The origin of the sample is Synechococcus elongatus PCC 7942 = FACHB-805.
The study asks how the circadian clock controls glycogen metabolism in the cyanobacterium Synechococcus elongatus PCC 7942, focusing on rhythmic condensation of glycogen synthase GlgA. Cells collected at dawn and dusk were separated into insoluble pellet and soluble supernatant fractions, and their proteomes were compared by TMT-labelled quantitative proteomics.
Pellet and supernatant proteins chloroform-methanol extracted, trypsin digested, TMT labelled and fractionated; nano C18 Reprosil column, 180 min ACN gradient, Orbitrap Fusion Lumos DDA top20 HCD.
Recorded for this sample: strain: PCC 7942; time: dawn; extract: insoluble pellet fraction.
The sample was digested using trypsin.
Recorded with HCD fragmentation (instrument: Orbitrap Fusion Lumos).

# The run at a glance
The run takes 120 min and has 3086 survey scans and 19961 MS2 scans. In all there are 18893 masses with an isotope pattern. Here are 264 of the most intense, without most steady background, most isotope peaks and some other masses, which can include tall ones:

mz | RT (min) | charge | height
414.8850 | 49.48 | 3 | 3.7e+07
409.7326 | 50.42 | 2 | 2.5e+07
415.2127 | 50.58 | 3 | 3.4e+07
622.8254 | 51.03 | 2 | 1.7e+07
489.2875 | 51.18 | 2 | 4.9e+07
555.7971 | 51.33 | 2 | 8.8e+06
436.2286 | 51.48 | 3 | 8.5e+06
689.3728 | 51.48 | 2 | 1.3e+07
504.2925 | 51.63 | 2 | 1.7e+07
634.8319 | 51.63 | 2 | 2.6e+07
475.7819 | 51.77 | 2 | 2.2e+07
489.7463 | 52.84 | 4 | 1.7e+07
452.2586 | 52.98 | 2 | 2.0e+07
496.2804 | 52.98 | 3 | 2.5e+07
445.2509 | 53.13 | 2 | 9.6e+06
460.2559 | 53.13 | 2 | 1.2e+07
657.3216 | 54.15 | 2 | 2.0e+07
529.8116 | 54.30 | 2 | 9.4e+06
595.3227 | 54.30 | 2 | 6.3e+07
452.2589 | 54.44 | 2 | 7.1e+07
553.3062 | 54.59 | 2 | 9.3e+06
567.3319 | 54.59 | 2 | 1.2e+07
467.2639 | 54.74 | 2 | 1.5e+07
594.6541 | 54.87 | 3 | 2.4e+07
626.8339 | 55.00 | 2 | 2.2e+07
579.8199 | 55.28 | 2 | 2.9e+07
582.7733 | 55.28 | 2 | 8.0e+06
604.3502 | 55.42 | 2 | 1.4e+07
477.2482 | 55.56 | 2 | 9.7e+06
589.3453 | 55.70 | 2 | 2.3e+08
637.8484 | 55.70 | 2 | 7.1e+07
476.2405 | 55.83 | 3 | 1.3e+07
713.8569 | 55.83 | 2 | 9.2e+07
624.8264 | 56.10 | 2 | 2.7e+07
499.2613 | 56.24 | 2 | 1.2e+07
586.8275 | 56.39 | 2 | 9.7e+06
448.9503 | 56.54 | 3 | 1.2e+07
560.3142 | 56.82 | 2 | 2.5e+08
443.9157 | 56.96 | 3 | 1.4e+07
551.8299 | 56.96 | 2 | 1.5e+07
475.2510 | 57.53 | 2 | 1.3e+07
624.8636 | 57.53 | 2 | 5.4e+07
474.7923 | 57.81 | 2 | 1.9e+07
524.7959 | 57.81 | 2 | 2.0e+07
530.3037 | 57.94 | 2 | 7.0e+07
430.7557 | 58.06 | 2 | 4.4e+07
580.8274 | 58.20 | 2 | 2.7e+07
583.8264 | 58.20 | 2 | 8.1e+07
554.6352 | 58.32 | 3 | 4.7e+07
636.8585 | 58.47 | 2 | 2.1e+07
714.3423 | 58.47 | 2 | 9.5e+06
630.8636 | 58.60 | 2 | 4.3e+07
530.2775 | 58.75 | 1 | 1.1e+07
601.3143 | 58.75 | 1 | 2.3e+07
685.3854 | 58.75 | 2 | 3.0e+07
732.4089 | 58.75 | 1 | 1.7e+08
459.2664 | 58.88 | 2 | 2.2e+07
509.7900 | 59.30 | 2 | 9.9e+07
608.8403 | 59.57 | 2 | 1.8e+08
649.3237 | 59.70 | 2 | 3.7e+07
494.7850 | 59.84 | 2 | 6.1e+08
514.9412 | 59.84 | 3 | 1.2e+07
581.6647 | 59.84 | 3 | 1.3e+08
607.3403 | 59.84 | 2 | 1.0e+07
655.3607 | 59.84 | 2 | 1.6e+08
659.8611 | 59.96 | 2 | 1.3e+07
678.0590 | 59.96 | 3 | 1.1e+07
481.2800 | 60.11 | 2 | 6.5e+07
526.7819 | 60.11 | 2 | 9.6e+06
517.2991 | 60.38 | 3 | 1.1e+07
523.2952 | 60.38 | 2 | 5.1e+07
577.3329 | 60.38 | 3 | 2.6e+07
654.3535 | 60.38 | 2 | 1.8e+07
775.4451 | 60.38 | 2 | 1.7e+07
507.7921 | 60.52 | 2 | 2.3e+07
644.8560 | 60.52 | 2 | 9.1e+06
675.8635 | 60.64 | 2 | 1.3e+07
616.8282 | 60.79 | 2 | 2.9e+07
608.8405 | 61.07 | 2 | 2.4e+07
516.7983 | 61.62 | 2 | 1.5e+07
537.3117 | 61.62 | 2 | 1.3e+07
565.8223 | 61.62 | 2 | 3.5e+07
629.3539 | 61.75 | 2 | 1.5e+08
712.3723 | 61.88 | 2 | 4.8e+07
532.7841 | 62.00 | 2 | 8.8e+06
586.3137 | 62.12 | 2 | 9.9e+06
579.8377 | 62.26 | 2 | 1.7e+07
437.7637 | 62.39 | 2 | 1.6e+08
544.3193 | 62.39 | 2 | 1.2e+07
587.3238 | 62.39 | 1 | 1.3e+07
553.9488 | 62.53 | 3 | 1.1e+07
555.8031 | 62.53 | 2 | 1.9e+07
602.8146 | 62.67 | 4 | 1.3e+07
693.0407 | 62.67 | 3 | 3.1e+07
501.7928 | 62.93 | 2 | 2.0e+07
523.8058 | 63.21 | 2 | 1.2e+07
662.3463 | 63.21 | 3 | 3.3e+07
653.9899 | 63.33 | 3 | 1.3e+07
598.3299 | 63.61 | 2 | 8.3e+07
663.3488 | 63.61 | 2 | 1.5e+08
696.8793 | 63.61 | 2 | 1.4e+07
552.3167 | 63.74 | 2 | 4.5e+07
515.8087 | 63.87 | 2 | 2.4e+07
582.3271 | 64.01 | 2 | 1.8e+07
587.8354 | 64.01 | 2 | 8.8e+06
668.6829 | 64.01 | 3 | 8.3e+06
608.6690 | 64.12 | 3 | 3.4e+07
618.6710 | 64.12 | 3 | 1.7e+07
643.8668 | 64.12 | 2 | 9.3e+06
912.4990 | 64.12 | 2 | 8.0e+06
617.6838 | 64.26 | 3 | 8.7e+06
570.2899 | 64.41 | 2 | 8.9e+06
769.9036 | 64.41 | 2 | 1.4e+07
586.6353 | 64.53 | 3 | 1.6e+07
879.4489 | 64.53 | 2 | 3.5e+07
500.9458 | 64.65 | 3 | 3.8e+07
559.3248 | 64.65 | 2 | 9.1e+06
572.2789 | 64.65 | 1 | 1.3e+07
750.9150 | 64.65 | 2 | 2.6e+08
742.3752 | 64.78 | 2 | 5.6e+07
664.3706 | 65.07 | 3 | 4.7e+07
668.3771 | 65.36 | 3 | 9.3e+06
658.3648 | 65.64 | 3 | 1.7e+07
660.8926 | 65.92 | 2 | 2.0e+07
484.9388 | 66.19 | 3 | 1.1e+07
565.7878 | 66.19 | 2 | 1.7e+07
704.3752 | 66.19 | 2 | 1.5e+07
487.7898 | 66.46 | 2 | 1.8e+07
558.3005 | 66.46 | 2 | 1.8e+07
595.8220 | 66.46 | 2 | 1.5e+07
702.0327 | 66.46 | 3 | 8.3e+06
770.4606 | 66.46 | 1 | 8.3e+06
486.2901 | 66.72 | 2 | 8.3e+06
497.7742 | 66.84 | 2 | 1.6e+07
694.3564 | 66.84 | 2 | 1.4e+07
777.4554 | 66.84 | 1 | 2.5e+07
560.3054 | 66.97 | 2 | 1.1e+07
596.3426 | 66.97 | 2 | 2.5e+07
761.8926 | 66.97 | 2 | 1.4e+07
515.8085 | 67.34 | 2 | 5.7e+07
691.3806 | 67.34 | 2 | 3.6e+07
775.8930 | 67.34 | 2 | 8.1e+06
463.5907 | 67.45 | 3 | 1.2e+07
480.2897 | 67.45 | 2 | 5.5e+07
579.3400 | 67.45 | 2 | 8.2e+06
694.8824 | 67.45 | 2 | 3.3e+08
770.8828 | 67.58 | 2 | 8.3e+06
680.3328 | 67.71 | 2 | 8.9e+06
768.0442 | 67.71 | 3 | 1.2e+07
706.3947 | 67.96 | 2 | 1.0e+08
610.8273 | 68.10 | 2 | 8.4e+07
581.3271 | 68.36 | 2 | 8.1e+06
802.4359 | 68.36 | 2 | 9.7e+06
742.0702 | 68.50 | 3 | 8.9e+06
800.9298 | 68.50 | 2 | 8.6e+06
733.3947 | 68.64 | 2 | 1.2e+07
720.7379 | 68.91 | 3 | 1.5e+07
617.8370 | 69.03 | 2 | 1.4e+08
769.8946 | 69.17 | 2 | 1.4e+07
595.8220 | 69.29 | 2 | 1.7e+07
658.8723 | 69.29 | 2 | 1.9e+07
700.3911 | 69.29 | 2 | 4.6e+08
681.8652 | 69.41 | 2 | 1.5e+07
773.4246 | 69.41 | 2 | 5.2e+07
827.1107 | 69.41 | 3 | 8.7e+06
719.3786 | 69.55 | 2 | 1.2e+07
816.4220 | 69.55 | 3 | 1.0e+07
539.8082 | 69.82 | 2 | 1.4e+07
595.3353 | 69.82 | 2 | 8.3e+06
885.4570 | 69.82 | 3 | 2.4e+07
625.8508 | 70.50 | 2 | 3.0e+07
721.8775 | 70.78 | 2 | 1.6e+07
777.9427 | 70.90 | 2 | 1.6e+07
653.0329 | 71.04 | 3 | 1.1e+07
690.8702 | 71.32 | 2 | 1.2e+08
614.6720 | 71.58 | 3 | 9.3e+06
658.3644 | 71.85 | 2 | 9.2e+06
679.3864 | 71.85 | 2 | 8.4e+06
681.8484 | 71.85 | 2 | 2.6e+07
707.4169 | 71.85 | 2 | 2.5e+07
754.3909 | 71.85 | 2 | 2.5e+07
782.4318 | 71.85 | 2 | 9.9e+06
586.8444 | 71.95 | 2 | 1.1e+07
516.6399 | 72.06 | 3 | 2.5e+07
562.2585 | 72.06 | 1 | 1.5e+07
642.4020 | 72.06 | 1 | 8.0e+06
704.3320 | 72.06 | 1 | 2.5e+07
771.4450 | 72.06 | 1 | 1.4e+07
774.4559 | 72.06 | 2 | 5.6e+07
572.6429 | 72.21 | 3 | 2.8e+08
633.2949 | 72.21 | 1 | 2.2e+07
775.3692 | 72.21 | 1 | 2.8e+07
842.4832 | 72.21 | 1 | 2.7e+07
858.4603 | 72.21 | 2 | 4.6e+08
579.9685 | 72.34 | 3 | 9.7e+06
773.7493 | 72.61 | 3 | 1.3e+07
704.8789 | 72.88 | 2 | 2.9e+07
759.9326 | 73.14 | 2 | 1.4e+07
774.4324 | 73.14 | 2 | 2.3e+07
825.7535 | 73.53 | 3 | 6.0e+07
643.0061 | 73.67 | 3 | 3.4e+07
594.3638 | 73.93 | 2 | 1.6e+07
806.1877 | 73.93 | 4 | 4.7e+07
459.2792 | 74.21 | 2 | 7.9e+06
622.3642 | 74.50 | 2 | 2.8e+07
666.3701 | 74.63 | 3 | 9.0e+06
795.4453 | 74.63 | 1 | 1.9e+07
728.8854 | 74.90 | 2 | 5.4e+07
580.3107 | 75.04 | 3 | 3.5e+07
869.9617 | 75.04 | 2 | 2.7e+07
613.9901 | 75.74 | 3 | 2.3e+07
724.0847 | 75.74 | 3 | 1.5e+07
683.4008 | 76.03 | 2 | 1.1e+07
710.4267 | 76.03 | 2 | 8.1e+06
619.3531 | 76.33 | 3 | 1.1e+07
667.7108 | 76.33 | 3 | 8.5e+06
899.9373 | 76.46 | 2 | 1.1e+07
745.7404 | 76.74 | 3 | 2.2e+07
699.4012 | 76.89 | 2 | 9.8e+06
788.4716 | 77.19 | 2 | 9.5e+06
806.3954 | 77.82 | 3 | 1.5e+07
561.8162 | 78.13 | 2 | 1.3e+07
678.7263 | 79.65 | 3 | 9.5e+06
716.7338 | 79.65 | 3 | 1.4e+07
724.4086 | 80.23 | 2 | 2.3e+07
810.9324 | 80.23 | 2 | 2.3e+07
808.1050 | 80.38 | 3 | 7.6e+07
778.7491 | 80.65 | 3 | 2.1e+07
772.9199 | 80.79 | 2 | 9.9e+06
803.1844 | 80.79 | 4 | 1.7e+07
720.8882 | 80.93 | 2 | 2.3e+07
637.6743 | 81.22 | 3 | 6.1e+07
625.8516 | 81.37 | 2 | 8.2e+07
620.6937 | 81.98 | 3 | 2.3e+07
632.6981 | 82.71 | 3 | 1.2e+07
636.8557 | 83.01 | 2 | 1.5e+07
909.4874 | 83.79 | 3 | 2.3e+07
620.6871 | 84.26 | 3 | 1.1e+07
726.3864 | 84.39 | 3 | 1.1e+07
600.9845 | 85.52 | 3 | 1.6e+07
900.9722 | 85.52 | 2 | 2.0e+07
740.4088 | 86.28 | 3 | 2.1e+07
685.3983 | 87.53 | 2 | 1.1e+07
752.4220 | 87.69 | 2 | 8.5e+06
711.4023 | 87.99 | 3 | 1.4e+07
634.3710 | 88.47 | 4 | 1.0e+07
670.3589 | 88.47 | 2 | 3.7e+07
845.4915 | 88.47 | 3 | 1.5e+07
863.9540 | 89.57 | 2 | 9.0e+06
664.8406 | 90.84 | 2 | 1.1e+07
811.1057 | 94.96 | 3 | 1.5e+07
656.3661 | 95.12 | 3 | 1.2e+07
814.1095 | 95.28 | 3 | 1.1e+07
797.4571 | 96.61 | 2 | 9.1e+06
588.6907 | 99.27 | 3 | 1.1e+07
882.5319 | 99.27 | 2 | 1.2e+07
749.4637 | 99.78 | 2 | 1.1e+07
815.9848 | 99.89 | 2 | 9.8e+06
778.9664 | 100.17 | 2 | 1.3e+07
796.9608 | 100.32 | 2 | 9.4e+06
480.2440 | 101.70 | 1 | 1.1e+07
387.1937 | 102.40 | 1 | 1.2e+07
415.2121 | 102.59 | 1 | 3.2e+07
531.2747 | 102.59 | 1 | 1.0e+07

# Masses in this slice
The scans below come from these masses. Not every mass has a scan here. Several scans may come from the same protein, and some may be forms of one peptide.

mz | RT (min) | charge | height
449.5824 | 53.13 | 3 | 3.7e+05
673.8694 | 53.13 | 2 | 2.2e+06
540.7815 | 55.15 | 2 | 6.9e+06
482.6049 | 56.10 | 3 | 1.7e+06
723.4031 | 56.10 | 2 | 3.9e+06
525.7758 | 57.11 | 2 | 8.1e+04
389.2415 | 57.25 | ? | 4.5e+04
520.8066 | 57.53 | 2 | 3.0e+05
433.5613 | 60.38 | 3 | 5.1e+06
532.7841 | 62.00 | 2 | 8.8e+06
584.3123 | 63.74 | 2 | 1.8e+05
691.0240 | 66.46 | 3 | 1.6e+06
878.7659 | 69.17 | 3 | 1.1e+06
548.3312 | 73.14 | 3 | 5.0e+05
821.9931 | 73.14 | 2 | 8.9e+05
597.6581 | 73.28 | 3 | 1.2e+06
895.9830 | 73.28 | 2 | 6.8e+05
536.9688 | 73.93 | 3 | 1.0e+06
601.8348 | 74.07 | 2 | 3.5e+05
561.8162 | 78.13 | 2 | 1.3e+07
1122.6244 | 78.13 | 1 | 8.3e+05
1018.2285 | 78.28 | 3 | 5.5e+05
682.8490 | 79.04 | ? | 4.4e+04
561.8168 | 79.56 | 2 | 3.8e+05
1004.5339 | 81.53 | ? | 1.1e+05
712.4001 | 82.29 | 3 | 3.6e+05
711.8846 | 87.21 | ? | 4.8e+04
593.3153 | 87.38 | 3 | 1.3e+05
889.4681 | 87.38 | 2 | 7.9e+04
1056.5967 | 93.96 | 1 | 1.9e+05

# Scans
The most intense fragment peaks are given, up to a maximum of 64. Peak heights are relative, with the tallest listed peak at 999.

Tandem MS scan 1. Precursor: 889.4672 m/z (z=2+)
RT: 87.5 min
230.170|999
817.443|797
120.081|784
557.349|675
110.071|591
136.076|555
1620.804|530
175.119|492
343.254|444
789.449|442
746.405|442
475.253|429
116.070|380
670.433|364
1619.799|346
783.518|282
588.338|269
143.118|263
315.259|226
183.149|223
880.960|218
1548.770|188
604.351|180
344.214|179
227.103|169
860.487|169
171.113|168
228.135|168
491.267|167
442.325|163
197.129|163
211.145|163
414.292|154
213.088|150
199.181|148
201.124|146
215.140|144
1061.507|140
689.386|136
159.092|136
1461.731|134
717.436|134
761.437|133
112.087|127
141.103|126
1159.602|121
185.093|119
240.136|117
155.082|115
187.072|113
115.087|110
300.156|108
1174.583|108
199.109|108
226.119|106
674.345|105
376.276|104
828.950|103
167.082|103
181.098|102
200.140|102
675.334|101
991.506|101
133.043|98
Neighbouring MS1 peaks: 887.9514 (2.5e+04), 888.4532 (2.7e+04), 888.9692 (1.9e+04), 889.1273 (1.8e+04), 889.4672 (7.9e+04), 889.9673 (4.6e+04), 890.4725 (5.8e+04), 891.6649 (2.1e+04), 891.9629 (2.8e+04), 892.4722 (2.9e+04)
Candidate: [+229.1629]-SSSIINC[+57.0215]LLGEAER
Chance of being right: 90%
Other candidates: none found
From: HI0933-like protein (Synpcc7942_2067, Q31LH2)
Ion assignments: 230.170 cleaved tag, 175.119 y1, 880.960 prec-NH3^2, 604.351 b4, 491.267 b3, 1061.507 y9, 1461.731 y13, 717.436 b5, 112.087 imm. R-NH3, 1174.583 y10, 674.345 y6, 991.506 b7, 133.043 imm. C(cam)

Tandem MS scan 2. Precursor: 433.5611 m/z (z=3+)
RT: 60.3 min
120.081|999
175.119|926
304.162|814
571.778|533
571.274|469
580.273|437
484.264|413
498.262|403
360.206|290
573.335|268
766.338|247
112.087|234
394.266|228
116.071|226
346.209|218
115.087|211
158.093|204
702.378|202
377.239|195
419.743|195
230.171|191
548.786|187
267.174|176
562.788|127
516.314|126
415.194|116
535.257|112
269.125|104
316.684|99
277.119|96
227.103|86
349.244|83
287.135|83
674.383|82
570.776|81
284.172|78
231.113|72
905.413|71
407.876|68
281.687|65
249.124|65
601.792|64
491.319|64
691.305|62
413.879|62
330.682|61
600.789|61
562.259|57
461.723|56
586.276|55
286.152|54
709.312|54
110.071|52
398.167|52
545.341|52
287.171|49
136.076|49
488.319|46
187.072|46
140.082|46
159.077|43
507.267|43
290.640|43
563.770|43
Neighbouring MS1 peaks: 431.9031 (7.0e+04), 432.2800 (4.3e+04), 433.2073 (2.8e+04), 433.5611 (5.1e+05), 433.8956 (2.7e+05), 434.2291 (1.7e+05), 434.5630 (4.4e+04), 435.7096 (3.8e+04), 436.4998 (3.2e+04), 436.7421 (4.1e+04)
Candidate: [+229.1629]-FRGEFEER
Chance of being right: 99%
Other candidates: none found
From: Chaperone protein ClpB 1 (clpB1, P53533)
Ion assignments: 120.081 imm. F, 175.119 y1, 304.162 y2, 580.273 y4, 498.262 b6^2, 360.206 b4^2, 573.335 b3-NH3, 766.338 y6, 112.087 imm. R-NH3, 158.093 y1-NH3, 702.378 b4-NH3, 377.239 b1, 230.171 cleaved tag, 267.174 b2^2, 562.788 b7^2, 516.314 b2-NH3, 415.194 y3-H2O, 277.119 int. EF, 349.244 a1, 287.135 y2-NH3, 905.413 y7-NH3, 249.124 int. EF-CO, 691.305 y5-H2O, 562.259 y4-H2O, 461.723 y7^2, 286.152 y2-H2O, 709.312 y5, 287.171 b3-NH3^2, 187.072 int. GE, 159.077 int. GE-CO, 290.640 y4^2

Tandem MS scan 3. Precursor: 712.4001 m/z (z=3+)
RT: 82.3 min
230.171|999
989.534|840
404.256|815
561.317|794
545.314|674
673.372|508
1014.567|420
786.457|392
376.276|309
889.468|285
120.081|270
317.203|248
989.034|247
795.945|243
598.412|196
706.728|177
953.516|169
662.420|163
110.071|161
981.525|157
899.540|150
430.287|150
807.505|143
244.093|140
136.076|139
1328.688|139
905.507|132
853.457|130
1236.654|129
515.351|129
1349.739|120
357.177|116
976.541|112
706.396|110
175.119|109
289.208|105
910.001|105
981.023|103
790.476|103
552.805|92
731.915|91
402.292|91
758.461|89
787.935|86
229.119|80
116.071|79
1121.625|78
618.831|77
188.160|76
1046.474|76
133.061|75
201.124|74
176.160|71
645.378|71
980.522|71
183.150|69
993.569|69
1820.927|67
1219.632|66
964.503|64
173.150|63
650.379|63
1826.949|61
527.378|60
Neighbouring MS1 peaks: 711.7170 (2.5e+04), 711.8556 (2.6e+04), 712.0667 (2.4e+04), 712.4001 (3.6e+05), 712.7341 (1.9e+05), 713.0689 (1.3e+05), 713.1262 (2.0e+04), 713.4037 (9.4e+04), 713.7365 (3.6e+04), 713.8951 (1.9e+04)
Candidate: [+229.1629]-SLDQLLDQADQFRK[+229.1629]
Chance of being right: 99%
Other candidates: none found
From: Chaperone protein ClpB 1 (clpB1, P53533)
Ion assignments: 230.171 cleaved tag, 404.256 y4^2, 561.317 y7^2, 545.314 b3, 673.372 b4, 1014.567 b7, 786.457 b5, 376.276 y1, 120.081 imm. F, 317.203 b1, 795.945 y11^2, 706.728 prec-NH3^3, 662.420 y3-NH3, 899.540 b6, 430.287 b2, 807.505 y4, 244.093 int. DQ, 1328.688 b10, 905.507 y5-NH3, 853.457 y12^2, 1236.654 y8, 515.351 y2-NH3, 1349.739 y9, 357.177 int. LDQ, 976.541 y6-NH3, 706.396 prec-H2O^3, 289.208 a1, 910.001 y13^2, 790.476 y4-NH3, 552.805 y7-NH3^2, 731.915 y10^2, 402.292 a2, 758.461 a5, 229.119 int. LD, 1121.625 y7, 618.831 y8^2, 201.124 int. LD-CO, 645.378 a4, 993.569 y6, 1219.632 y8-NH3

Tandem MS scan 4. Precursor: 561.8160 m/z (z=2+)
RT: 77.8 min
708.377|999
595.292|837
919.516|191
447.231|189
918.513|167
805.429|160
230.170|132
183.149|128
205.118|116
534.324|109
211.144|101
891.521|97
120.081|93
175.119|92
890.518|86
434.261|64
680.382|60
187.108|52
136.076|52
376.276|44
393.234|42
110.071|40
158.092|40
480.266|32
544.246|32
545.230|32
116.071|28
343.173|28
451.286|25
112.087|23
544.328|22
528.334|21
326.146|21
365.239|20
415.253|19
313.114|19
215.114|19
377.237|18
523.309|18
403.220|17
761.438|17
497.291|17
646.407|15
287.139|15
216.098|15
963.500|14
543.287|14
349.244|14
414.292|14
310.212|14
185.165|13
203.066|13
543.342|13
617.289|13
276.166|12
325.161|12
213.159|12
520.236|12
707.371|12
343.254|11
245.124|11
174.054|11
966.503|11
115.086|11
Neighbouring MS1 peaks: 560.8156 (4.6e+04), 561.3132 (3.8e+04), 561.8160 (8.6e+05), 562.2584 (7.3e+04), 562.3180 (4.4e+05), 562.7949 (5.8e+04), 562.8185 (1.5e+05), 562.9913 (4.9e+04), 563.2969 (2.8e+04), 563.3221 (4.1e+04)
Candidate: [+229.1629]-YSDLPLVS
Chance of being right: 99%
Other candidates: none found
From: Glyceraldehyde-3-phosphate dehydrogenase (gap2, Q9R6W2)
Ion assignments: 708.377 b4, 595.292 b3, 919.516 b6 13C, 918.513 b6, 805.429 b5, 230.170 cleaved tag, 183.149 int. LP-CO, 205.118 y2, 211.144 int. LP, 891.521 a6 13C, 890.518 a6, 680.382 a4, 187.108 y2-H2O, 136.076 imm. Y, 393.234 b1, 480.266 b2, 528.334 y5, 365.239 a1, 415.253 y4, 310.212 int. PLV, 185.165 int. LV-CO, 203.066 int. SD, 213.159 int. LV

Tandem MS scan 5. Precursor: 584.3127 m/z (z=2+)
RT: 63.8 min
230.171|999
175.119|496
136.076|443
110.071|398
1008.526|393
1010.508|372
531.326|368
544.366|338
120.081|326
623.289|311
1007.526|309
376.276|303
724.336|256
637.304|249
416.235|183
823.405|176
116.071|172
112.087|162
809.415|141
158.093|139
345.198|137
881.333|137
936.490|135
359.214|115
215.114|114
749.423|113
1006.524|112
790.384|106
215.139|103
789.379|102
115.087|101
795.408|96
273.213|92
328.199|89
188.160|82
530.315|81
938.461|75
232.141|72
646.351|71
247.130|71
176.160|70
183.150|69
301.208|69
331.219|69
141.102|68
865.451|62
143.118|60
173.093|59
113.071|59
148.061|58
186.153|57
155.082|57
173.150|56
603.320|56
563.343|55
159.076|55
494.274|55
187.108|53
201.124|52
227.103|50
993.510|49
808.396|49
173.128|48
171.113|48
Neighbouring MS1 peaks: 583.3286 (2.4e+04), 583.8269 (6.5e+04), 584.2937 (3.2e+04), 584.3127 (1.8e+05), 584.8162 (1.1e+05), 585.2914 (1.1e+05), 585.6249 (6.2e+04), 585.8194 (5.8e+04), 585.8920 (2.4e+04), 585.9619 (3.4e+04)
Candidate: [+229.1629]-EYDSVLGR
Chance of being right: 99%
Other candidates: none found
From: Glyceraldehyde-3-phosphate dehydrogenase (gap2, Q9R6W2)
Ion assignments: 230.171 cleaved tag, 175.119 y1, 136.076 imm. Y, 531.326 y5, 724.336 b4, 637.304 b3, 823.405 b5, 112.087 imm. R-NH3, 809.415 y7, 158.093 y1-NH3, 936.490 b6, 359.214 b1, 215.114 y2-NH3, 795.408 a5, 328.199 y3-NH3, 232.141 y2, 646.351 y6, 331.219 a1, 993.510 b7

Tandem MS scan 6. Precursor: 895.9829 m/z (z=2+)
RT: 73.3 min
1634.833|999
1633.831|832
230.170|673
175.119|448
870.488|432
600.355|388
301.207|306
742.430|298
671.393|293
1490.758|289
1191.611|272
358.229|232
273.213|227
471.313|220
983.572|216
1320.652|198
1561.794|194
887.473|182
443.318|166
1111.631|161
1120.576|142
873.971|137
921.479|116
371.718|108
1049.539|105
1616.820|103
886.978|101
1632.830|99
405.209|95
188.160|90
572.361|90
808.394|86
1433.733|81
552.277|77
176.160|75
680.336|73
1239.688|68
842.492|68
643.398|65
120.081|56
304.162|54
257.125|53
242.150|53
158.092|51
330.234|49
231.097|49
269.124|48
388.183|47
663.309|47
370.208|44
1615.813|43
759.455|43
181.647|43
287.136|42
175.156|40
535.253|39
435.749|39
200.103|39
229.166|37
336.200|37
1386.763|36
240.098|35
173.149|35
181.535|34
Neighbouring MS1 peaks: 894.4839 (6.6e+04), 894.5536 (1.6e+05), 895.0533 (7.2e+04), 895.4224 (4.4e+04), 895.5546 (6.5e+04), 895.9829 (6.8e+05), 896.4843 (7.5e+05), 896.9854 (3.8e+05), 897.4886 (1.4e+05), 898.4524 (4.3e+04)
Candidate: [+229.1629]-AGLEAAQLQQFTER
Chance of being right: 99%
Other candidates: none found
From: Chaperone protein ClpB 1 (clpB1, P53533)
Ion assignments: 230.170 cleaved tag, 175.119 y1, 870.488 b7, 600.355 b4, 301.207 b1, 742.430 b6, 671.393 b5, 1490.758 y13, 1191.611 y10, 358.229 b2, 273.213 a1, 471.313 b3, 983.572 b8, 1320.652 y11, 887.473 prec-NH3^2, 443.318 a3, 1111.631 b9, 1120.576 y9, 921.479 y7, 1049.539 y8, 886.978 prec-H2O^2, 405.209 y3, 572.361 a4, 808.394 y6, 1433.733 y12, 552.277 y4, 680.336 y5, 1239.688 b10, 842.492 a7, 643.398 a5, 120.081 imm. F, 304.162 y2, 257.125 int. QQ, 242.150 int. QL, 158.092 y1-NH3, 330.234 a2, 231.097 int. TE, 388.183 y3-NH3, 663.309 y5-NH3, 370.208 int. QLQ, 287.136 y2-NH3, 535.253 y4-NH3, 200.103 int. AQ, 1386.763 b11

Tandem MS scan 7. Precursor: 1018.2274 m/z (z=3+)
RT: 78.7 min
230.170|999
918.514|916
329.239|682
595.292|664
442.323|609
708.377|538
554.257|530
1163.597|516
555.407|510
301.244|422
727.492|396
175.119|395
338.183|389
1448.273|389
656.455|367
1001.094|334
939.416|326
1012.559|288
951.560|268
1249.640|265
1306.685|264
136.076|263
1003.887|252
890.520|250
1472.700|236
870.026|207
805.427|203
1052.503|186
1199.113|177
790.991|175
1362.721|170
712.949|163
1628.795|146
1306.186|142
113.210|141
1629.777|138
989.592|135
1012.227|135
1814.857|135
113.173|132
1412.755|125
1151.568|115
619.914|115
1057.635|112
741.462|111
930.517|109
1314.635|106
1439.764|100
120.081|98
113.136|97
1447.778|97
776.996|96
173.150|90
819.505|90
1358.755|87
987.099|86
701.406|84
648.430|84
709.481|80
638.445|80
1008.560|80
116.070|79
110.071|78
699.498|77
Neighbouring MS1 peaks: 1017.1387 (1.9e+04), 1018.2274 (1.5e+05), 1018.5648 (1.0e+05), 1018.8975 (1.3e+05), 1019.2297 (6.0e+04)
Candidate: [+229.1629]-VLITAPGK[+229.1629]GEGVGTYVIGVNDSEYR
Chance of being right: 99%
Other candidates: none found
From: Glyceraldehyde-3-phosphate dehydrogenase (gap2, Q9R6W2)
Ion assignments: 230.170 cleaved tag, 329.239 b1, 442.323 b2, 554.257 y4, 1163.597 y20^2, 555.407 b3, 301.244 a1, 727.492 b5, 175.119 y1, 338.183 y2, 656.455 b4, 1001.094 b16^2, 939.416 y8, 1012.559 prec-NH3^3, 951.560 b15^2, 1249.640 y22^2, 1306.685 y23^2 13C, 136.076 imm. Y, 1472.700 y13, 870.026 b14^2, 1052.503 y9, 1199.113 y21^2, 790.991 b12^2, 1362.721 y24^2, 712.949 b10^2, 1628.795 y15, 1306.186 y23^2, 1629.777 y15 13C, 1012.227 prec-H2O^3, 1814.857 y17, 1151.568 y10, 619.914 b8^2, 1057.635 b17^2, 741.462 b11^2, 1314.635 y11, 819.505 b13^2, 648.430 b9^2, 709.481 b5-H2O, 638.445 b4-H2O, 699.498 a5

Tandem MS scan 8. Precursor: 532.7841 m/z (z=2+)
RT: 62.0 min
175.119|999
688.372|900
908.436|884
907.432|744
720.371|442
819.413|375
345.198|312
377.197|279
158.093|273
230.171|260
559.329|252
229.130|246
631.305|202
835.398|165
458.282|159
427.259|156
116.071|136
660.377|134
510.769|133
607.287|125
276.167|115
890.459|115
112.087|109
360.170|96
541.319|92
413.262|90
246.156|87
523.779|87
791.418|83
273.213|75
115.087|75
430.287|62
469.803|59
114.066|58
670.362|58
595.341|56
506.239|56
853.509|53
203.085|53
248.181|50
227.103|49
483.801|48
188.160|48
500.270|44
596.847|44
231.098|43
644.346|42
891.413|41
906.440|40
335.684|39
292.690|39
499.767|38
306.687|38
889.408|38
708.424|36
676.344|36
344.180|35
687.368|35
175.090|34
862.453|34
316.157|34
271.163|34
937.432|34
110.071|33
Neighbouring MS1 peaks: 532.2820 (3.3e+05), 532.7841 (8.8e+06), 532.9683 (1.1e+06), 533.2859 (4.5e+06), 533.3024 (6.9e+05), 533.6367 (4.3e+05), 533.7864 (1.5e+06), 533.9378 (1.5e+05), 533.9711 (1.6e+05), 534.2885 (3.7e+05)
Candidate: [+229.1629]-DLTEMAR
Chance of being right: 99%
Other candidates: none found
From: Chaperone protein ClpB 1 (clpB1, P53533)
Ion assignments: 175.119 y1, 688.372 b4, 720.371 y6, 819.413 b5, 345.198 b1, 377.197 y3, 158.093 y1-NH3, 230.171 cleaved tag, 559.329 b3, 229.130 y2-NH3, 458.282 b2, 660.377 a4, 607.287 y5, 890.459 b6, 112.087 imm. R-NH3, 360.170 y3-NH3, 541.319 b3-H2O, 246.156 y2, 523.779 prec-H2O^2, 791.418 a5, 430.287 a2, 670.362 b4-H2O, 506.239 y4, 203.085 int. MA, 231.098 int. TE, 344.180 int. LTE, 175.090 int. MA-CO, 862.453 a6

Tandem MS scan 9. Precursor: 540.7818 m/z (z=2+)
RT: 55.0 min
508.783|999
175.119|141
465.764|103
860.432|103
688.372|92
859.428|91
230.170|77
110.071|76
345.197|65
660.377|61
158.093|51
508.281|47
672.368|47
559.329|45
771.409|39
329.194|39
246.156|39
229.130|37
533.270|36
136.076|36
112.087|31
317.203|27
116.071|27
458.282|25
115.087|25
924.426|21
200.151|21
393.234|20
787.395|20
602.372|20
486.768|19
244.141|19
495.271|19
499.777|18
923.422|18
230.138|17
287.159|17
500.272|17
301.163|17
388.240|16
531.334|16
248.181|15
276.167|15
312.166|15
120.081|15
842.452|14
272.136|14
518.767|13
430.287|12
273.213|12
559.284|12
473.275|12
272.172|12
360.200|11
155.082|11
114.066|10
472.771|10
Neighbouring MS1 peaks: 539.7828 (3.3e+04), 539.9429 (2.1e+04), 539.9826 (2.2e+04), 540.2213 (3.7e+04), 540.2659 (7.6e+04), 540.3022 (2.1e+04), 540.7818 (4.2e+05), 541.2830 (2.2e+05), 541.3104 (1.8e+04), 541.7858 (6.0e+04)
Compared with scan 8, this peptide measures about 16.00 Da heavier. Shared peaks include that scan's b1, b2, b3, b4, y1 and y2.
Candidate: [+229.1629]-DLTEM[+15.9949]AR
Chance of being right: 99%
Other candidates: none found
From: Chaperone protein ClpB 1 (clpB1, P53533)
Ion assignments: 508.783 prec-CH4SO^2, 175.119 y1, 688.372 b4, 230.170 cleaved tag, 345.197 b1, 660.377 a4, 158.093 y1-NH3, 672.368 y6-CH4SO, 559.329 b3, 771.409 b5-CH4SO, 329.194 y3-CH4SO, 246.156 y2, 229.130 y2-NH3, 112.087 imm. R-NH3, 317.203 a1, 458.282 b2, 531.334 a3, 842.452 b6-CH4SO, 430.287 a2, 559.284 y5-CH4SO

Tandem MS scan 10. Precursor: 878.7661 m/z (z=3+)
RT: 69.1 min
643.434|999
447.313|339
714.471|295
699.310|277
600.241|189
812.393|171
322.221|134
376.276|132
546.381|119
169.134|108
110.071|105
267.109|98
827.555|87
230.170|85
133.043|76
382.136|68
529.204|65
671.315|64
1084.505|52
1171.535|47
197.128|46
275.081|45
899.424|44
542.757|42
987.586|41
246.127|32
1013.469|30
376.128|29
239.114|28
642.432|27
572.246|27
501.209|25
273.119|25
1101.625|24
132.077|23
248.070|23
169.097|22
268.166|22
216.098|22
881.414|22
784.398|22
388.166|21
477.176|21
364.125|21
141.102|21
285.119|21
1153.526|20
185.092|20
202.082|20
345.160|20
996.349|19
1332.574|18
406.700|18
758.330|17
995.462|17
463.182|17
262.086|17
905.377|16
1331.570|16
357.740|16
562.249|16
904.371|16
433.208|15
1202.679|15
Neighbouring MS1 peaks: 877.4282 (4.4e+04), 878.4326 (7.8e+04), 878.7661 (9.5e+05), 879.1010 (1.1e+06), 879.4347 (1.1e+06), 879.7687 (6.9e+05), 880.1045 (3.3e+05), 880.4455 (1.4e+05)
Candidate: HEDFAVISNASC[+57.0215]TTNC[+57.0215]LAPVAK[+229.1629]
Chance of being right: 99%
Other candidates: none found
From: Glyceraldehyde-3-phosphate dehydrogenase (gap2, Q9R6W2)
Ion assignments: 643.434 y4, 447.313 y2, 714.471 y5, 699.310 b6, 600.241 b5, 812.393 b7, 322.221 y4^2, 376.276 y1, 546.381 y3, 169.134 int. PV-CO, 110.071 imm. H, 267.109 b2, 827.555 y6, 230.170 cleaved tag, 133.043 imm. C(cam), 382.136 b3, 529.204 b4, 671.315 a6, 1084.505 b10, 1171.535 b11, 197.128 int. PV, 275.081 int. NC[+57.0215], 899.424 b8, 542.757 b10^2, 987.586 y7, 1013.469 b9, 376.128 int. TNC[+57.0215], 239.114 a2, 572.246 a5, 501.209 a4, 273.119 int. SNA, 1101.625 y8, 248.070 int. SC[+57.0215], 169.097 int. AP, 268.166 int. APV, 216.098 int. TN, 881.414 b8-H2O, 784.398 a7, 388.166 int. NC[+57.0215]L, 477.176 int. C[+57.0215]TTN, 364.125 b3-H2O, 141.102 int. AP-CO, 1153.526 b11-H2O, 202.082 int. SN, 345.160 int. C[+57.0215]LA, 1332.574 b12 13C, 406.700 b7^2, 758.330 b14-H2O^2, 995.462 b9-H2O, 463.182 int. EDFA, 262.086 int. C[+57.0215]T, 1331.570 b12, 357.740 y5^2, 904.371 b16^2, 433.208 int. DFAV, 1202.679 y9

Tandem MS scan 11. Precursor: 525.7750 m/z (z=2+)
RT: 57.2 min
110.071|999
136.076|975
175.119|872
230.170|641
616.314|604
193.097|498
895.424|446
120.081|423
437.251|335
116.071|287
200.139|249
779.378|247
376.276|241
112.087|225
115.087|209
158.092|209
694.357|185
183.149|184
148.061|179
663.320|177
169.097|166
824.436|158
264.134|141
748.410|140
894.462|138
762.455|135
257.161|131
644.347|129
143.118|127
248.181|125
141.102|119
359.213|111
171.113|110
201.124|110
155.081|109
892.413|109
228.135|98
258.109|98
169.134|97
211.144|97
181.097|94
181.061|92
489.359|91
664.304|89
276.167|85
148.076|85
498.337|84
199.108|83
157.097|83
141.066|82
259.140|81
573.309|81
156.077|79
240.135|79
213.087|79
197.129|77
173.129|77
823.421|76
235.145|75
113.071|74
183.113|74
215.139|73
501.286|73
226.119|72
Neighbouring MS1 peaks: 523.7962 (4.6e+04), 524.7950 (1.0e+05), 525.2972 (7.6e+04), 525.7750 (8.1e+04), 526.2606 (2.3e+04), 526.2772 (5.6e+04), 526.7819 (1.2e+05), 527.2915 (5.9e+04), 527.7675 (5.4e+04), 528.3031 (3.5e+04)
Candidate: [+229.1629]-VDEAMTR
Chance of being right: 85%
Other candidates: something else (prob. 15%)
From: histidine kinase (Synpcc7942_1872, Q31M17)
Ion assignments: 175.119 y1, 230.170 cleaved tag, 112.087 imm. R-NH3, 158.092 y1-NH3, 644.347 b4, 276.167 y2, 259.140 y2-NH3, 573.309 b3

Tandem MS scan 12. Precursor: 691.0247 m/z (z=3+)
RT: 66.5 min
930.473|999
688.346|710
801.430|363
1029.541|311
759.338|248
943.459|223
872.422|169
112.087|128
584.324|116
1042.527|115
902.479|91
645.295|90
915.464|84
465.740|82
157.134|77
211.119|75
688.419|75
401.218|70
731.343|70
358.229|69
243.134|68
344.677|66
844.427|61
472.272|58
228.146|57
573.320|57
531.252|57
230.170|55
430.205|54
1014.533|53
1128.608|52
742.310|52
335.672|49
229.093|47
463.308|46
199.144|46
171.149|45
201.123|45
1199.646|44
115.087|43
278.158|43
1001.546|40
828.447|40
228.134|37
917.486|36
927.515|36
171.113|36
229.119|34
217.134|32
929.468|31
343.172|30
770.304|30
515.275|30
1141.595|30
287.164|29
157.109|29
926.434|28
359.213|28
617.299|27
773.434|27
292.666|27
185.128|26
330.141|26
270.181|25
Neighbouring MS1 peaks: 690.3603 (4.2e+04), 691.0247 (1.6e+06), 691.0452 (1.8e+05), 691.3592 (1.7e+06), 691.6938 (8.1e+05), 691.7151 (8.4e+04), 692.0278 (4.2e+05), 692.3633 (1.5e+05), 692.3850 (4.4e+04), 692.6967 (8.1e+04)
Candidate: none found

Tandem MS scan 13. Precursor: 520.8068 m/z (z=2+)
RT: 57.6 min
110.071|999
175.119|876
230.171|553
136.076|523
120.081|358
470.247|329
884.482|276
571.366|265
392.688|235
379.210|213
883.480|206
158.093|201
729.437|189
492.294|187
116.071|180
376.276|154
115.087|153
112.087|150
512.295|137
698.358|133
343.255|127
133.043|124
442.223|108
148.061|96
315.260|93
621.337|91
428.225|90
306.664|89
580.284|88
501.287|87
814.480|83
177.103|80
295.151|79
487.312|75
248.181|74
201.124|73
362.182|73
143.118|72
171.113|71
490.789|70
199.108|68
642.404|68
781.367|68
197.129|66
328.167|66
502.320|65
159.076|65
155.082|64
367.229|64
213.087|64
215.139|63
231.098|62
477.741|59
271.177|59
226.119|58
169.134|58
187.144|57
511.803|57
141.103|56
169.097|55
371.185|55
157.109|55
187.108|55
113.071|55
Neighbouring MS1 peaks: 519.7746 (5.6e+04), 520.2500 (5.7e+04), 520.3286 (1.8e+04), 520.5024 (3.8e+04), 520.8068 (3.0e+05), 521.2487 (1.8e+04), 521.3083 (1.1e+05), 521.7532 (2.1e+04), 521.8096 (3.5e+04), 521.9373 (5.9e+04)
Candidate: [+229.1629]-ILDASHR
Chance of being right: 99%
Other candidates: none found
From: Glyceraldehyde-3-phosphate dehydrogenase (gap2, Q9R6W2)
Ion assignments: 110.071 imm. H, 175.119 y1, 230.171 cleaved tag, 470.247 y4, 571.366 b3, 158.093 y1-NH3, 729.437 b5, 112.087 imm. R-NH3, 512.295 prec-NH3^2, 698.358 y6, 343.255 b1, 315.260 a1, 295.151 y2-NH3, 642.404 b4, 511.803 prec-H2O^2, 157.109 y1-H2O

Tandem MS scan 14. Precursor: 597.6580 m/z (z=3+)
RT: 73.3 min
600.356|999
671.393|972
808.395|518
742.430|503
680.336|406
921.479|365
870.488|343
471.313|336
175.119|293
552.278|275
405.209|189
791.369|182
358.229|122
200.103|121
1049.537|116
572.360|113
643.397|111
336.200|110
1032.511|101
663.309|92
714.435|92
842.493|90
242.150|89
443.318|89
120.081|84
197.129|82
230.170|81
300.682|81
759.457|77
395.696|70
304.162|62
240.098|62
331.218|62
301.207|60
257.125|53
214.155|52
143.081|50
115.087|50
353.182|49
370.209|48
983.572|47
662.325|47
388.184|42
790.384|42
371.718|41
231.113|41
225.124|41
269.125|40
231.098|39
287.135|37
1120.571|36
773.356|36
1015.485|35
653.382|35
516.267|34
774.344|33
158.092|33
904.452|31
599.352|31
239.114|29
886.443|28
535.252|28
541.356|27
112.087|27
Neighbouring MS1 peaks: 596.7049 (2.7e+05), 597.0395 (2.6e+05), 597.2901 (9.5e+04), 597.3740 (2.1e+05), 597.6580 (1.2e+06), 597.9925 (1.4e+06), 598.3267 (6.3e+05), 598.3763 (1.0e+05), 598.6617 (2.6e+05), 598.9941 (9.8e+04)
The same neutral mass as scan 6, at another charge and at about the same time. Shared peaks include that scan's y2, y3, y4, y5, y6, y7, y8 and y9.
Candidate: [+229.1629]-AGLEAAQLQQFTER
Chance of being right: 99%
Other candidates: none found
From: Chaperone protein ClpB 1 (clpB1, P53533)
Ion assignments: 600.356 b4, 671.393 b5, 808.395 y6, 742.430 b6, 680.336 y5, 921.479 y7, 870.488 b7, 471.313 b3, 175.119 y1, 552.278 y4, 405.209 y3, 791.369 y6-NH3, 358.229 b2, 200.103 int. AQ, 1049.537 y8, 572.360 a4, 643.397 a5, 1032.511 y8-NH3, 663.309 y5-NH3, 714.435 a6, 842.493 a7, 242.150 int. QL, 443.318 a3, 120.081 imm. F, 230.170 cleaved tag, 395.696 y6-H2O^2, 304.162 y2, 301.207 b1, 257.125 int. QQ, 214.155 int. QL-CO, 143.081 int. AA, 115.087 int. AA-CO, 370.209 int. QLQ, 983.572 b8, 662.325 y5-H2O, 388.184 y3-NH3, 790.384 y6-H2O, 231.098 int. TE, 287.135 y2-NH3, 1120.571 y9, 653.382 b5-H2O, 516.267 y8-H2O^2, 158.092 y1-NH3, 904.452 y7-NH3, 535.252 y4-NH3, 112.087 imm. R-NH3

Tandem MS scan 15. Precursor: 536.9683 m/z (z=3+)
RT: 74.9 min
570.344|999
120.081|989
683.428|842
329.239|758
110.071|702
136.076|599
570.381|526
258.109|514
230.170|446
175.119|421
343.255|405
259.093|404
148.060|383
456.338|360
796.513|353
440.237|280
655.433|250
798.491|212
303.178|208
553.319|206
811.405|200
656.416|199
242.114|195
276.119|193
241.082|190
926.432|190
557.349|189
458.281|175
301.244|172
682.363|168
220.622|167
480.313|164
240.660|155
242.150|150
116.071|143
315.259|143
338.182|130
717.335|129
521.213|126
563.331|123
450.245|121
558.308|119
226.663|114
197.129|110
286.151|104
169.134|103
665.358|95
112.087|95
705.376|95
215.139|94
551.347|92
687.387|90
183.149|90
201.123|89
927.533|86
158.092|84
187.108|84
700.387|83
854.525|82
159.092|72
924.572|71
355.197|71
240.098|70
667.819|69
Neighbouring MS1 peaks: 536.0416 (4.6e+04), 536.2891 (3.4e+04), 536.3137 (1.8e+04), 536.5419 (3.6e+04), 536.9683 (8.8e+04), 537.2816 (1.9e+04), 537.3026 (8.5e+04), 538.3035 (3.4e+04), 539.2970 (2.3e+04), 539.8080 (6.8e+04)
Candidate: [+229.1629]-LLNLDEELHQR
Chance of being right: 99%
Other candidates: none found
From: Chaperone protein ClpB 1 (clpB1, P53533)
Ion assignments: 110.071 imm. H, 570.381 b3, 230.170 cleaved tag, 175.119 y1, 343.255 b1, 456.338 b2, 440.237 y3, 798.491 b5, 303.178 y2, 553.319 y4, 811.405 y6, 926.432 y7, 682.363 y5, 220.622 y3^2, 315.259 a1, 286.151 y2-NH3, 112.087 imm. R-NH3, 927.533 b6, 158.092 y1-NH3

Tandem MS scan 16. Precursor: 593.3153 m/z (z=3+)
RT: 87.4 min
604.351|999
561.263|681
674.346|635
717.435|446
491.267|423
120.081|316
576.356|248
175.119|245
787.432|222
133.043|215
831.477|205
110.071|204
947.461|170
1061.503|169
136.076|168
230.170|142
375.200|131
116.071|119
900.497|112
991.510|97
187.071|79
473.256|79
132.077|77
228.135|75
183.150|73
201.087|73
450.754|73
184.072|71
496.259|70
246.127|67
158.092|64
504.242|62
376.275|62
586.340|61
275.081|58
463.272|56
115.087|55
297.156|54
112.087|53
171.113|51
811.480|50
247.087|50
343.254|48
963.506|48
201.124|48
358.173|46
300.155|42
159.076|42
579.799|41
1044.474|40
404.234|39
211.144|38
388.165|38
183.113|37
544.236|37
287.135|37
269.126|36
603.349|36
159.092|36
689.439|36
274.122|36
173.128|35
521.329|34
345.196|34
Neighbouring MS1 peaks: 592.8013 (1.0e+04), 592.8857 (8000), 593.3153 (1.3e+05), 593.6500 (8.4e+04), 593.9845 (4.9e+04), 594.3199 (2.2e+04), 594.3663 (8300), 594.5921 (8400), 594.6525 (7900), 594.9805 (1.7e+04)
Same neutral mass as scan 1, at another charge and at about the same time. Shared peaks include that scan's b3, b4, b5, b7, y1, y6 and y9.
Candidate: [+229.1629]-SSSIINC[+57.0215]LLGEAER
Chance of being right: 99%
Other candidates: none found
From: HI0933-like protein (Synpcc7942_2067, Q31LH2)
Ion assignments: 604.351 b4, 561.263 y5, 674.346 y6, 717.435 b5, 491.267 b3, 576.356 a4, 175.119 y1, 787.432 y7, 133.043 imm. C(cam), 831.477 b6, 947.461 y8, 1061.503 y9, 230.170 cleaved tag, 375.200 y3, 991.510 b7, 187.071 int. GE, 473.256 b3-H2O, 228.135 int. IN, 201.087 int. EA, 246.127 int. C[+57.0215]L-CO, 158.092 y1-NH3, 504.242 y4, 586.340 b4-H2O, 275.081 int. NC[+57.0215], 463.272 a3, 112.087 imm. R-NH3, 171.113 int. LG, 247.087 int. NC[+57.0215]-CO, 963.506 a7, 201.124 int. SI, 358.173 y3-NH3, 300.155 int. LGE, 159.076 int. GE-CO, 1044.474 y9-NH3, 404.234 b2, 388.165 int. INC[+57.0215], 183.113 int. SI-H2O, 544.236 y5-NH3, 287.135 y2-NH3, 689.439 a5, 274.122 int. C[+57.0215]L, 173.128 int. SI-CO

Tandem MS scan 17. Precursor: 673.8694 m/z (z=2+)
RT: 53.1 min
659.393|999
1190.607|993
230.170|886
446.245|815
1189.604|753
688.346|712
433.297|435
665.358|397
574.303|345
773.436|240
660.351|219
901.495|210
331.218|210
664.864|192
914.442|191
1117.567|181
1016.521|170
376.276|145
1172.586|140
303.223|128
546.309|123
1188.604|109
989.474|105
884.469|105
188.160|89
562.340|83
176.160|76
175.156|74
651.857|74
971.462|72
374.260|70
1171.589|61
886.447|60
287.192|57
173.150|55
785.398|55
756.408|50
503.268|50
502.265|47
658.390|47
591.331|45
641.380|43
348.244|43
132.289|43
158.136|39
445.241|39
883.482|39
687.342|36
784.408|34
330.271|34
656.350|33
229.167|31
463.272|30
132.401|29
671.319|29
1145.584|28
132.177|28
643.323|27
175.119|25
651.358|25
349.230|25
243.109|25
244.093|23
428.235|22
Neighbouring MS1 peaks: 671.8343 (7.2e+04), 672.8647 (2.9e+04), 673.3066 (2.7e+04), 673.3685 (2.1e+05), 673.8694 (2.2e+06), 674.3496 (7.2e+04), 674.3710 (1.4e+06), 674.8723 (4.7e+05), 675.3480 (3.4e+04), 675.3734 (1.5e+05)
Candidate: [+229.1629]-TDQNPEGK[+229.1629]
Chance of being right: 99%
Other candidates: none found
From: Chaperone protein ClpB 1 (clpB1, P53533)
Ion assignments: 659.393 y4, 230.170 cleaved tag, 446.245 b2, 688.346 b4, 433.297 y2, 665.358 prec-NH3^2, 574.303 b3, 773.436 y5, 660.351 a4, 901.495 y6, 331.218 b1, 664.864 prec-H2O^2, 914.442 b6, 1016.521 y7, 376.276 y1, 303.223 a1, 546.309 a3, 884.469 y6-NH3, 562.340 y3, 971.462 b7, 886.447 a6, 785.398 b5, 756.408 y5-NH3, 641.380 y4-H2O, 883.482 y6-H2O, 671.319 b4-NH3, 243.109 int. QN, 244.093 int. DQ, 428.235 b2-H2O

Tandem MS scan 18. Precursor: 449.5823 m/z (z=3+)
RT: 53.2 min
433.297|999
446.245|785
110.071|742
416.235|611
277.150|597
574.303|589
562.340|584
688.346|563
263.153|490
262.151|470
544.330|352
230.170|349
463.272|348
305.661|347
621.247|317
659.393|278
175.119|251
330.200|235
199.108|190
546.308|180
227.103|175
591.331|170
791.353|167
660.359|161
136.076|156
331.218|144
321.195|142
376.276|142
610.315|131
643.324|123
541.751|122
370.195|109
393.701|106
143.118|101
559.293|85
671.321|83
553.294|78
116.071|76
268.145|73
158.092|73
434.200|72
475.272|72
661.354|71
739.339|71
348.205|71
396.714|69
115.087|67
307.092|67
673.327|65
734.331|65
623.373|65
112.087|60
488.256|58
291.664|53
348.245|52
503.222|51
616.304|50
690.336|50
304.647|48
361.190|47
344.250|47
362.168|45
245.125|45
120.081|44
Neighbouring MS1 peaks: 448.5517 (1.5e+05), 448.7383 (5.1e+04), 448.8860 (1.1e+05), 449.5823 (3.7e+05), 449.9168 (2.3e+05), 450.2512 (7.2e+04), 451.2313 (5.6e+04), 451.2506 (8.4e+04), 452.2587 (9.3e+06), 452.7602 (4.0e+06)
Same neutral mass as scan 17, at another charge and at about the same time. Shared peaks include scan 17's b1, b2, b3, b4, y1, y2, y3 and y4.
Candidate: [+229.1629]-TDQNPEGK[+229.1629]
Chance of being right: 99%
Other candidates: none found
From: Chaperone protein ClpB 1 (clpB1, P53533)
Ion assignments: 433.297 y2, 446.245 b2, 574.303 b3, 562.340 y3, 688.346 b4, 544.330 y3-H2O, 230.170 cleaved tag, 659.393 y4, 330.200 y4^2, 546.308 a3, 660.359 a4, 331.218 b1, 321.195 y4-H2O^2, 376.276 y1, 671.321 b4-NH3, 661.354 a4 13C

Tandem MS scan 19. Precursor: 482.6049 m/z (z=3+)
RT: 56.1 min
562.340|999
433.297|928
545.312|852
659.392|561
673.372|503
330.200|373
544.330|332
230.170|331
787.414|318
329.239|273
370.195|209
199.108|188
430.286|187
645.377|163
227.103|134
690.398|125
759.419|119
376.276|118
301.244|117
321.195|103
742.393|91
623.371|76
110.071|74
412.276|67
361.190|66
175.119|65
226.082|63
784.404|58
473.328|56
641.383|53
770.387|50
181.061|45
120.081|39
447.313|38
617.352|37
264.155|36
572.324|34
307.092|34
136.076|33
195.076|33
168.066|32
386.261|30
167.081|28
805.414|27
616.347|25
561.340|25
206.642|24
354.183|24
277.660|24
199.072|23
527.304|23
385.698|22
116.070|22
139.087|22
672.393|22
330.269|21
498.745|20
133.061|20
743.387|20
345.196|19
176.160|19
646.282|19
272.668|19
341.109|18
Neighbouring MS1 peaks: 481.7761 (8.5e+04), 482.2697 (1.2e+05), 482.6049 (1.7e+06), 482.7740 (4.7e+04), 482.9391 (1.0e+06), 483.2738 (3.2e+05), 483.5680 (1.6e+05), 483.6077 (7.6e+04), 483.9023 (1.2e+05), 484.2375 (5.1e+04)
Relative to scan 18, this peptide measures about 99.07 Da heavier. Recurring here: that scan's y1, y2, y3, y4 and y4^2. Moved by the same mass: that scan's b1 to 430.286 (b2 here), b2 to 545.312 (b3 here), b3 to 673.372 (b4 here), b4 to 787.414 (b5 here).
Candidate: [+229.1629]-VTDQNPEGK[+229.1629]
Chance of being right: 99%
Other candidates: none found
From: Chaperone protein ClpB 1 (clpB1, P53533)
Ion assignments: 562.340 y3, 433.297 y2, 545.312 b3, 659.392 y4, 673.372 b4, 330.200 y4^2, 544.330 y3-H2O, 230.170 cleaved tag, 787.414 b5, 329.239 b1, 199.108 int. PE-CO, 430.286 b2, 645.377 a4, 227.103 int. PE, 759.419 a5, 376.276 y1, 301.244 a1, 321.195 y4-H2O^2, 412.276 b2-H2O, 641.383 y4-H2O, 770.387 b5-NH3, 527.304 b3-H2O, 272.668 y3-H2O^2

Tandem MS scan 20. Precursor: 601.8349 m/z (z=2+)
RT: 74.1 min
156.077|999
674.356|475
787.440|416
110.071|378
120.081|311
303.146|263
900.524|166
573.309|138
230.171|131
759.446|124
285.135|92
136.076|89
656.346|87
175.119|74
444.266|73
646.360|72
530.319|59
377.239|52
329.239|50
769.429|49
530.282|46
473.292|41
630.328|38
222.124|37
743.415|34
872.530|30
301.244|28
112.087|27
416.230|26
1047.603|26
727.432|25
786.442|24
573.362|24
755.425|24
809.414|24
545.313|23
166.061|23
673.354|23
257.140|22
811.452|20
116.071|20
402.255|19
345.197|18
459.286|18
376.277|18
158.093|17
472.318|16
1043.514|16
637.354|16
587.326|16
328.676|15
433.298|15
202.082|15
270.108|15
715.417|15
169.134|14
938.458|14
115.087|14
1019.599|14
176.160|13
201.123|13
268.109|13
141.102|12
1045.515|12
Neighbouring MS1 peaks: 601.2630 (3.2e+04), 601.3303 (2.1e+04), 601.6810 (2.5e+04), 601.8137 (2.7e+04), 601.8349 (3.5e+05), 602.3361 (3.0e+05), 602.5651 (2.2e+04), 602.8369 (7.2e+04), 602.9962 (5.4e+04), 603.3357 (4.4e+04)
Candidate: [+229.1629]-VDETIIFH
Chance of being right: 99%
Other candidates: none found
From: Chaperone protein ClpB 1 (clpB1, P53533)
Ion assignments: 156.077 y1, 674.356 b4, 787.440 b5, 110.071 imm. H, 120.081 imm. F, 303.146 y2, 900.524 b6, 573.309 b3, 230.171 cleaved tag, 759.446 a5, 285.135 y2-H2O, 656.346 b4-H2O, 444.266 b2, 646.360 a4, 329.239 b1, 769.429 b5-H2O, 872.530 a6, 301.244 a1, 416.230 y3, 1047.603 b7, 545.313 a3, 1019.599 a7

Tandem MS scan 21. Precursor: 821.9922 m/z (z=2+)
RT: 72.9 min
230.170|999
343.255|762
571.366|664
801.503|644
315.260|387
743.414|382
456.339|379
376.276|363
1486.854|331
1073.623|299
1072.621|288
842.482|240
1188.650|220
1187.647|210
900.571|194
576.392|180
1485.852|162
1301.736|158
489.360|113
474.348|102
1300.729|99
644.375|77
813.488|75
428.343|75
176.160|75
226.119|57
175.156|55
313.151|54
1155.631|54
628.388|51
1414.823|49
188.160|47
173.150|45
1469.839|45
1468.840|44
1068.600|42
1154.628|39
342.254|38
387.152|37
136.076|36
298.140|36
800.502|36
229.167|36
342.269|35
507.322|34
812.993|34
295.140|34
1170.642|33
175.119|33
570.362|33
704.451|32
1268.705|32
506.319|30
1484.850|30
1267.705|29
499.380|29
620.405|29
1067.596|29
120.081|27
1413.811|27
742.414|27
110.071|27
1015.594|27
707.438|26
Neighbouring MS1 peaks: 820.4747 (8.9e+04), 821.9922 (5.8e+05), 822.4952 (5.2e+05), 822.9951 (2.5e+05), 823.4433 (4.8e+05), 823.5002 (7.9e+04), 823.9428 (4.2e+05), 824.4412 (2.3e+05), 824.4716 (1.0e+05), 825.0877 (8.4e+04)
Candidate: [+229.1629]-IIN[+0.9840]GDVPQSLK[+229.1629]
Chance of being right: 99%
Other candidates: none found
From: Chaperone protein ClpB 1 (clpB1, P53533)
Ion assignments: 230.170 cleaved tag, 343.255 b1, 571.366 b3, 801.503 y5, 315.260 a1, 743.414 b5, 456.339 b2, 376.276 y1, 1073.623 y8 13C, 1072.621 y8, 842.482 b6, 1188.650 y9 13C, 1187.647 y9, 900.571 y6, 576.392 y3, 489.360 y2, 1300.729 y10, 428.343 a2, 226.119 int. PQ, 313.151 int. PQS, 1155.631 b9 13C, 628.388 b4, 1154.628 b9, 387.152 int. N[+0.9840]GDV, 812.993 prec-H2O^2, 295.140 int. PQS-H2O, 704.451 y4, 1268.705 b10 13C, 1267.705 b10, 1067.596 b8, 1015.594 y7

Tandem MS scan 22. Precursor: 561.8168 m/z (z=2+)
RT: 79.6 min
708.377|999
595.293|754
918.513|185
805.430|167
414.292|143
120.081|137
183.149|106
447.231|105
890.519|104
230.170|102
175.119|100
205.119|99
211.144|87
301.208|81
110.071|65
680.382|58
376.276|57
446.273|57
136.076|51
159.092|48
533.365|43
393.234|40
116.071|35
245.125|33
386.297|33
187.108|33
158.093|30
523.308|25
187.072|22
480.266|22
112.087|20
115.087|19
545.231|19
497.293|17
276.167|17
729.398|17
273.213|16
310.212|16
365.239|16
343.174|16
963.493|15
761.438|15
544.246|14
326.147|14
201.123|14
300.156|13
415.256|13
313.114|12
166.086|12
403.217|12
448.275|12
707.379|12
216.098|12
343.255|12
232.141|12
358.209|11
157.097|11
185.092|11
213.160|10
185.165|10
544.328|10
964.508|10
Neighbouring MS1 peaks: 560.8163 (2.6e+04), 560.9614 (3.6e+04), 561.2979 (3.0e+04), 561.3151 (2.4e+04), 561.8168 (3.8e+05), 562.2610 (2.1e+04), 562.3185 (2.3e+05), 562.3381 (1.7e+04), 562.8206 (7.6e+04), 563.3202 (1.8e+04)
The same precursor as scan 4, but 2 min later. Shared peaks include that scan's b1, b2, b3, b4, b5, b6, y2 and y4.
Candidate: [+229.1629]-YSDLPLVS
Chance of being right: 99%
Other candidates: none found
From: Glyceraldehyde-3-phosphate dehydrogenase (gap2, Q9R6W2)
Ion assignments: 708.377 b4, 595.293 b3, 918.513 b6, 805.430 b5, 183.149 int. LP-CO, 890.519 a6, 230.170 cleaved tag, 205.119 y2, 211.144 int. LP, 680.382 a4, 136.076 imm. Y, 393.234 b1, 187.108 y2-H2O, 480.266 b2, 310.212 int. PLV, 365.239 a1, 415.256 y4, 213.160 int. LV, 185.165 int. LV-CO

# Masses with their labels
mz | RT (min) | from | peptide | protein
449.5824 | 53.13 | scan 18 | [+229.1629]-TDQNPEGK[+229.1629] | clpB1
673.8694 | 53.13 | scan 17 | [+229.1629]-TDQNPEGK[+229.1629] | clpB1
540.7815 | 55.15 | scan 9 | [+229.1629]-DLTEM[+15.9949]AR | clpB1
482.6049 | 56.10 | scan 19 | [+229.1629]-VTDQNPEGK[+229.1629] | clpB1
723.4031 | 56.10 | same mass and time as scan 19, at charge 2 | [+229.1629]-VTDQNPEGK[+229.1629] | clpB1
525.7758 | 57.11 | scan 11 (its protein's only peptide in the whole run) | [+229.1629]-VDEAMTR | histidine kinase (Q31M17) (rests on one peptide)
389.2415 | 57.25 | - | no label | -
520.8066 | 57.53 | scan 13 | [+229.1629]-ILDASHR | gap2
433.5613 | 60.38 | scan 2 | [+229.1629]-FRGEFEER | clpB1
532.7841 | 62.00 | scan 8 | [+229.1629]-DLTEMAR | clpB1
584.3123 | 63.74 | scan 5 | [+229.1629]-EYDSVLGR | gap2
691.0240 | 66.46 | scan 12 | no label | -
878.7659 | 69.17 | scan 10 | HEDFAVISNASC[+57.0215]TTNC[+57.0215]LAPVAK[+229.1629] | gap2
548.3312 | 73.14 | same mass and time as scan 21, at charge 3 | [+229.1629]-IIN[+0.9840]GDVPQSLK[+229.1629] | clpB1
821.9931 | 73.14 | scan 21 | [+229.1629]-IIN[+0.9840]GDVPQSLK[+229.1629] | clpB1
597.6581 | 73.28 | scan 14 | [+229.1629]-AGLEAAQLQQFTER | clpB1
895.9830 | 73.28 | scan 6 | [+229.1629]-AGLEAAQLQQFTER | clpB1
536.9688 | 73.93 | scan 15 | [+229.1629]-LLNLDEELHQR | clpB1
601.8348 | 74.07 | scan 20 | [+229.1629]-VDETIIFH | clpB1
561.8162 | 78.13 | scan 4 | [+229.1629]-YSDLPLVS | gap2
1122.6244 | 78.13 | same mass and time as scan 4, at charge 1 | [+229.1629]-YSDLPLVS | gap2
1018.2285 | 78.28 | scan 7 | [+229.1629]-VLITAPGK[+229.1629]GEGVGTYVIGVNDSEYR | gap2
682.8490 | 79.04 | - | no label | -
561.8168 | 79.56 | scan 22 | [+229.1629]-YSDLPLVS | gap2
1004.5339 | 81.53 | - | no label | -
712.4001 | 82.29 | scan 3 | [+229.1629]-SLDQLLDQADQFRK[+229.1629] | clpB1
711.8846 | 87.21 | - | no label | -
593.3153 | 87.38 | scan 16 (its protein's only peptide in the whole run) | [+229.1629]-SSSIINC[+57.0215]LLGEAER | HI0933-like protein (Q31LH2) (rests on one peptide)
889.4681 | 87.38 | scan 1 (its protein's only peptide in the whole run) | [+229.1629]-SSSIINC[+57.0215]LLGEAER | HI0933-like protein (Q31LH2) (rests on one peptide)
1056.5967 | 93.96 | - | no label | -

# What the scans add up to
- Scans 2, 3, 6, 8, 9, 14, 15, 17, 18, 19, 20 and 21: 9 peptides of Chaperone protein ClpB 1 (clpB1, P53533). These scans cover residues 55-68, 88-101, 151-159, 169-175, 225-235, 253-260, 565-575 and 764-771 of its 874 residues.
- Scans 4, 5, 7, 10, 13 and 22: 5 peptides of Glyceraldehyde-3-phosphate dehydrogenase (gap2, Q9R6W2). These scans cover residues 48-55, 119-165, 190-196 and 278-285 of its 339 residues.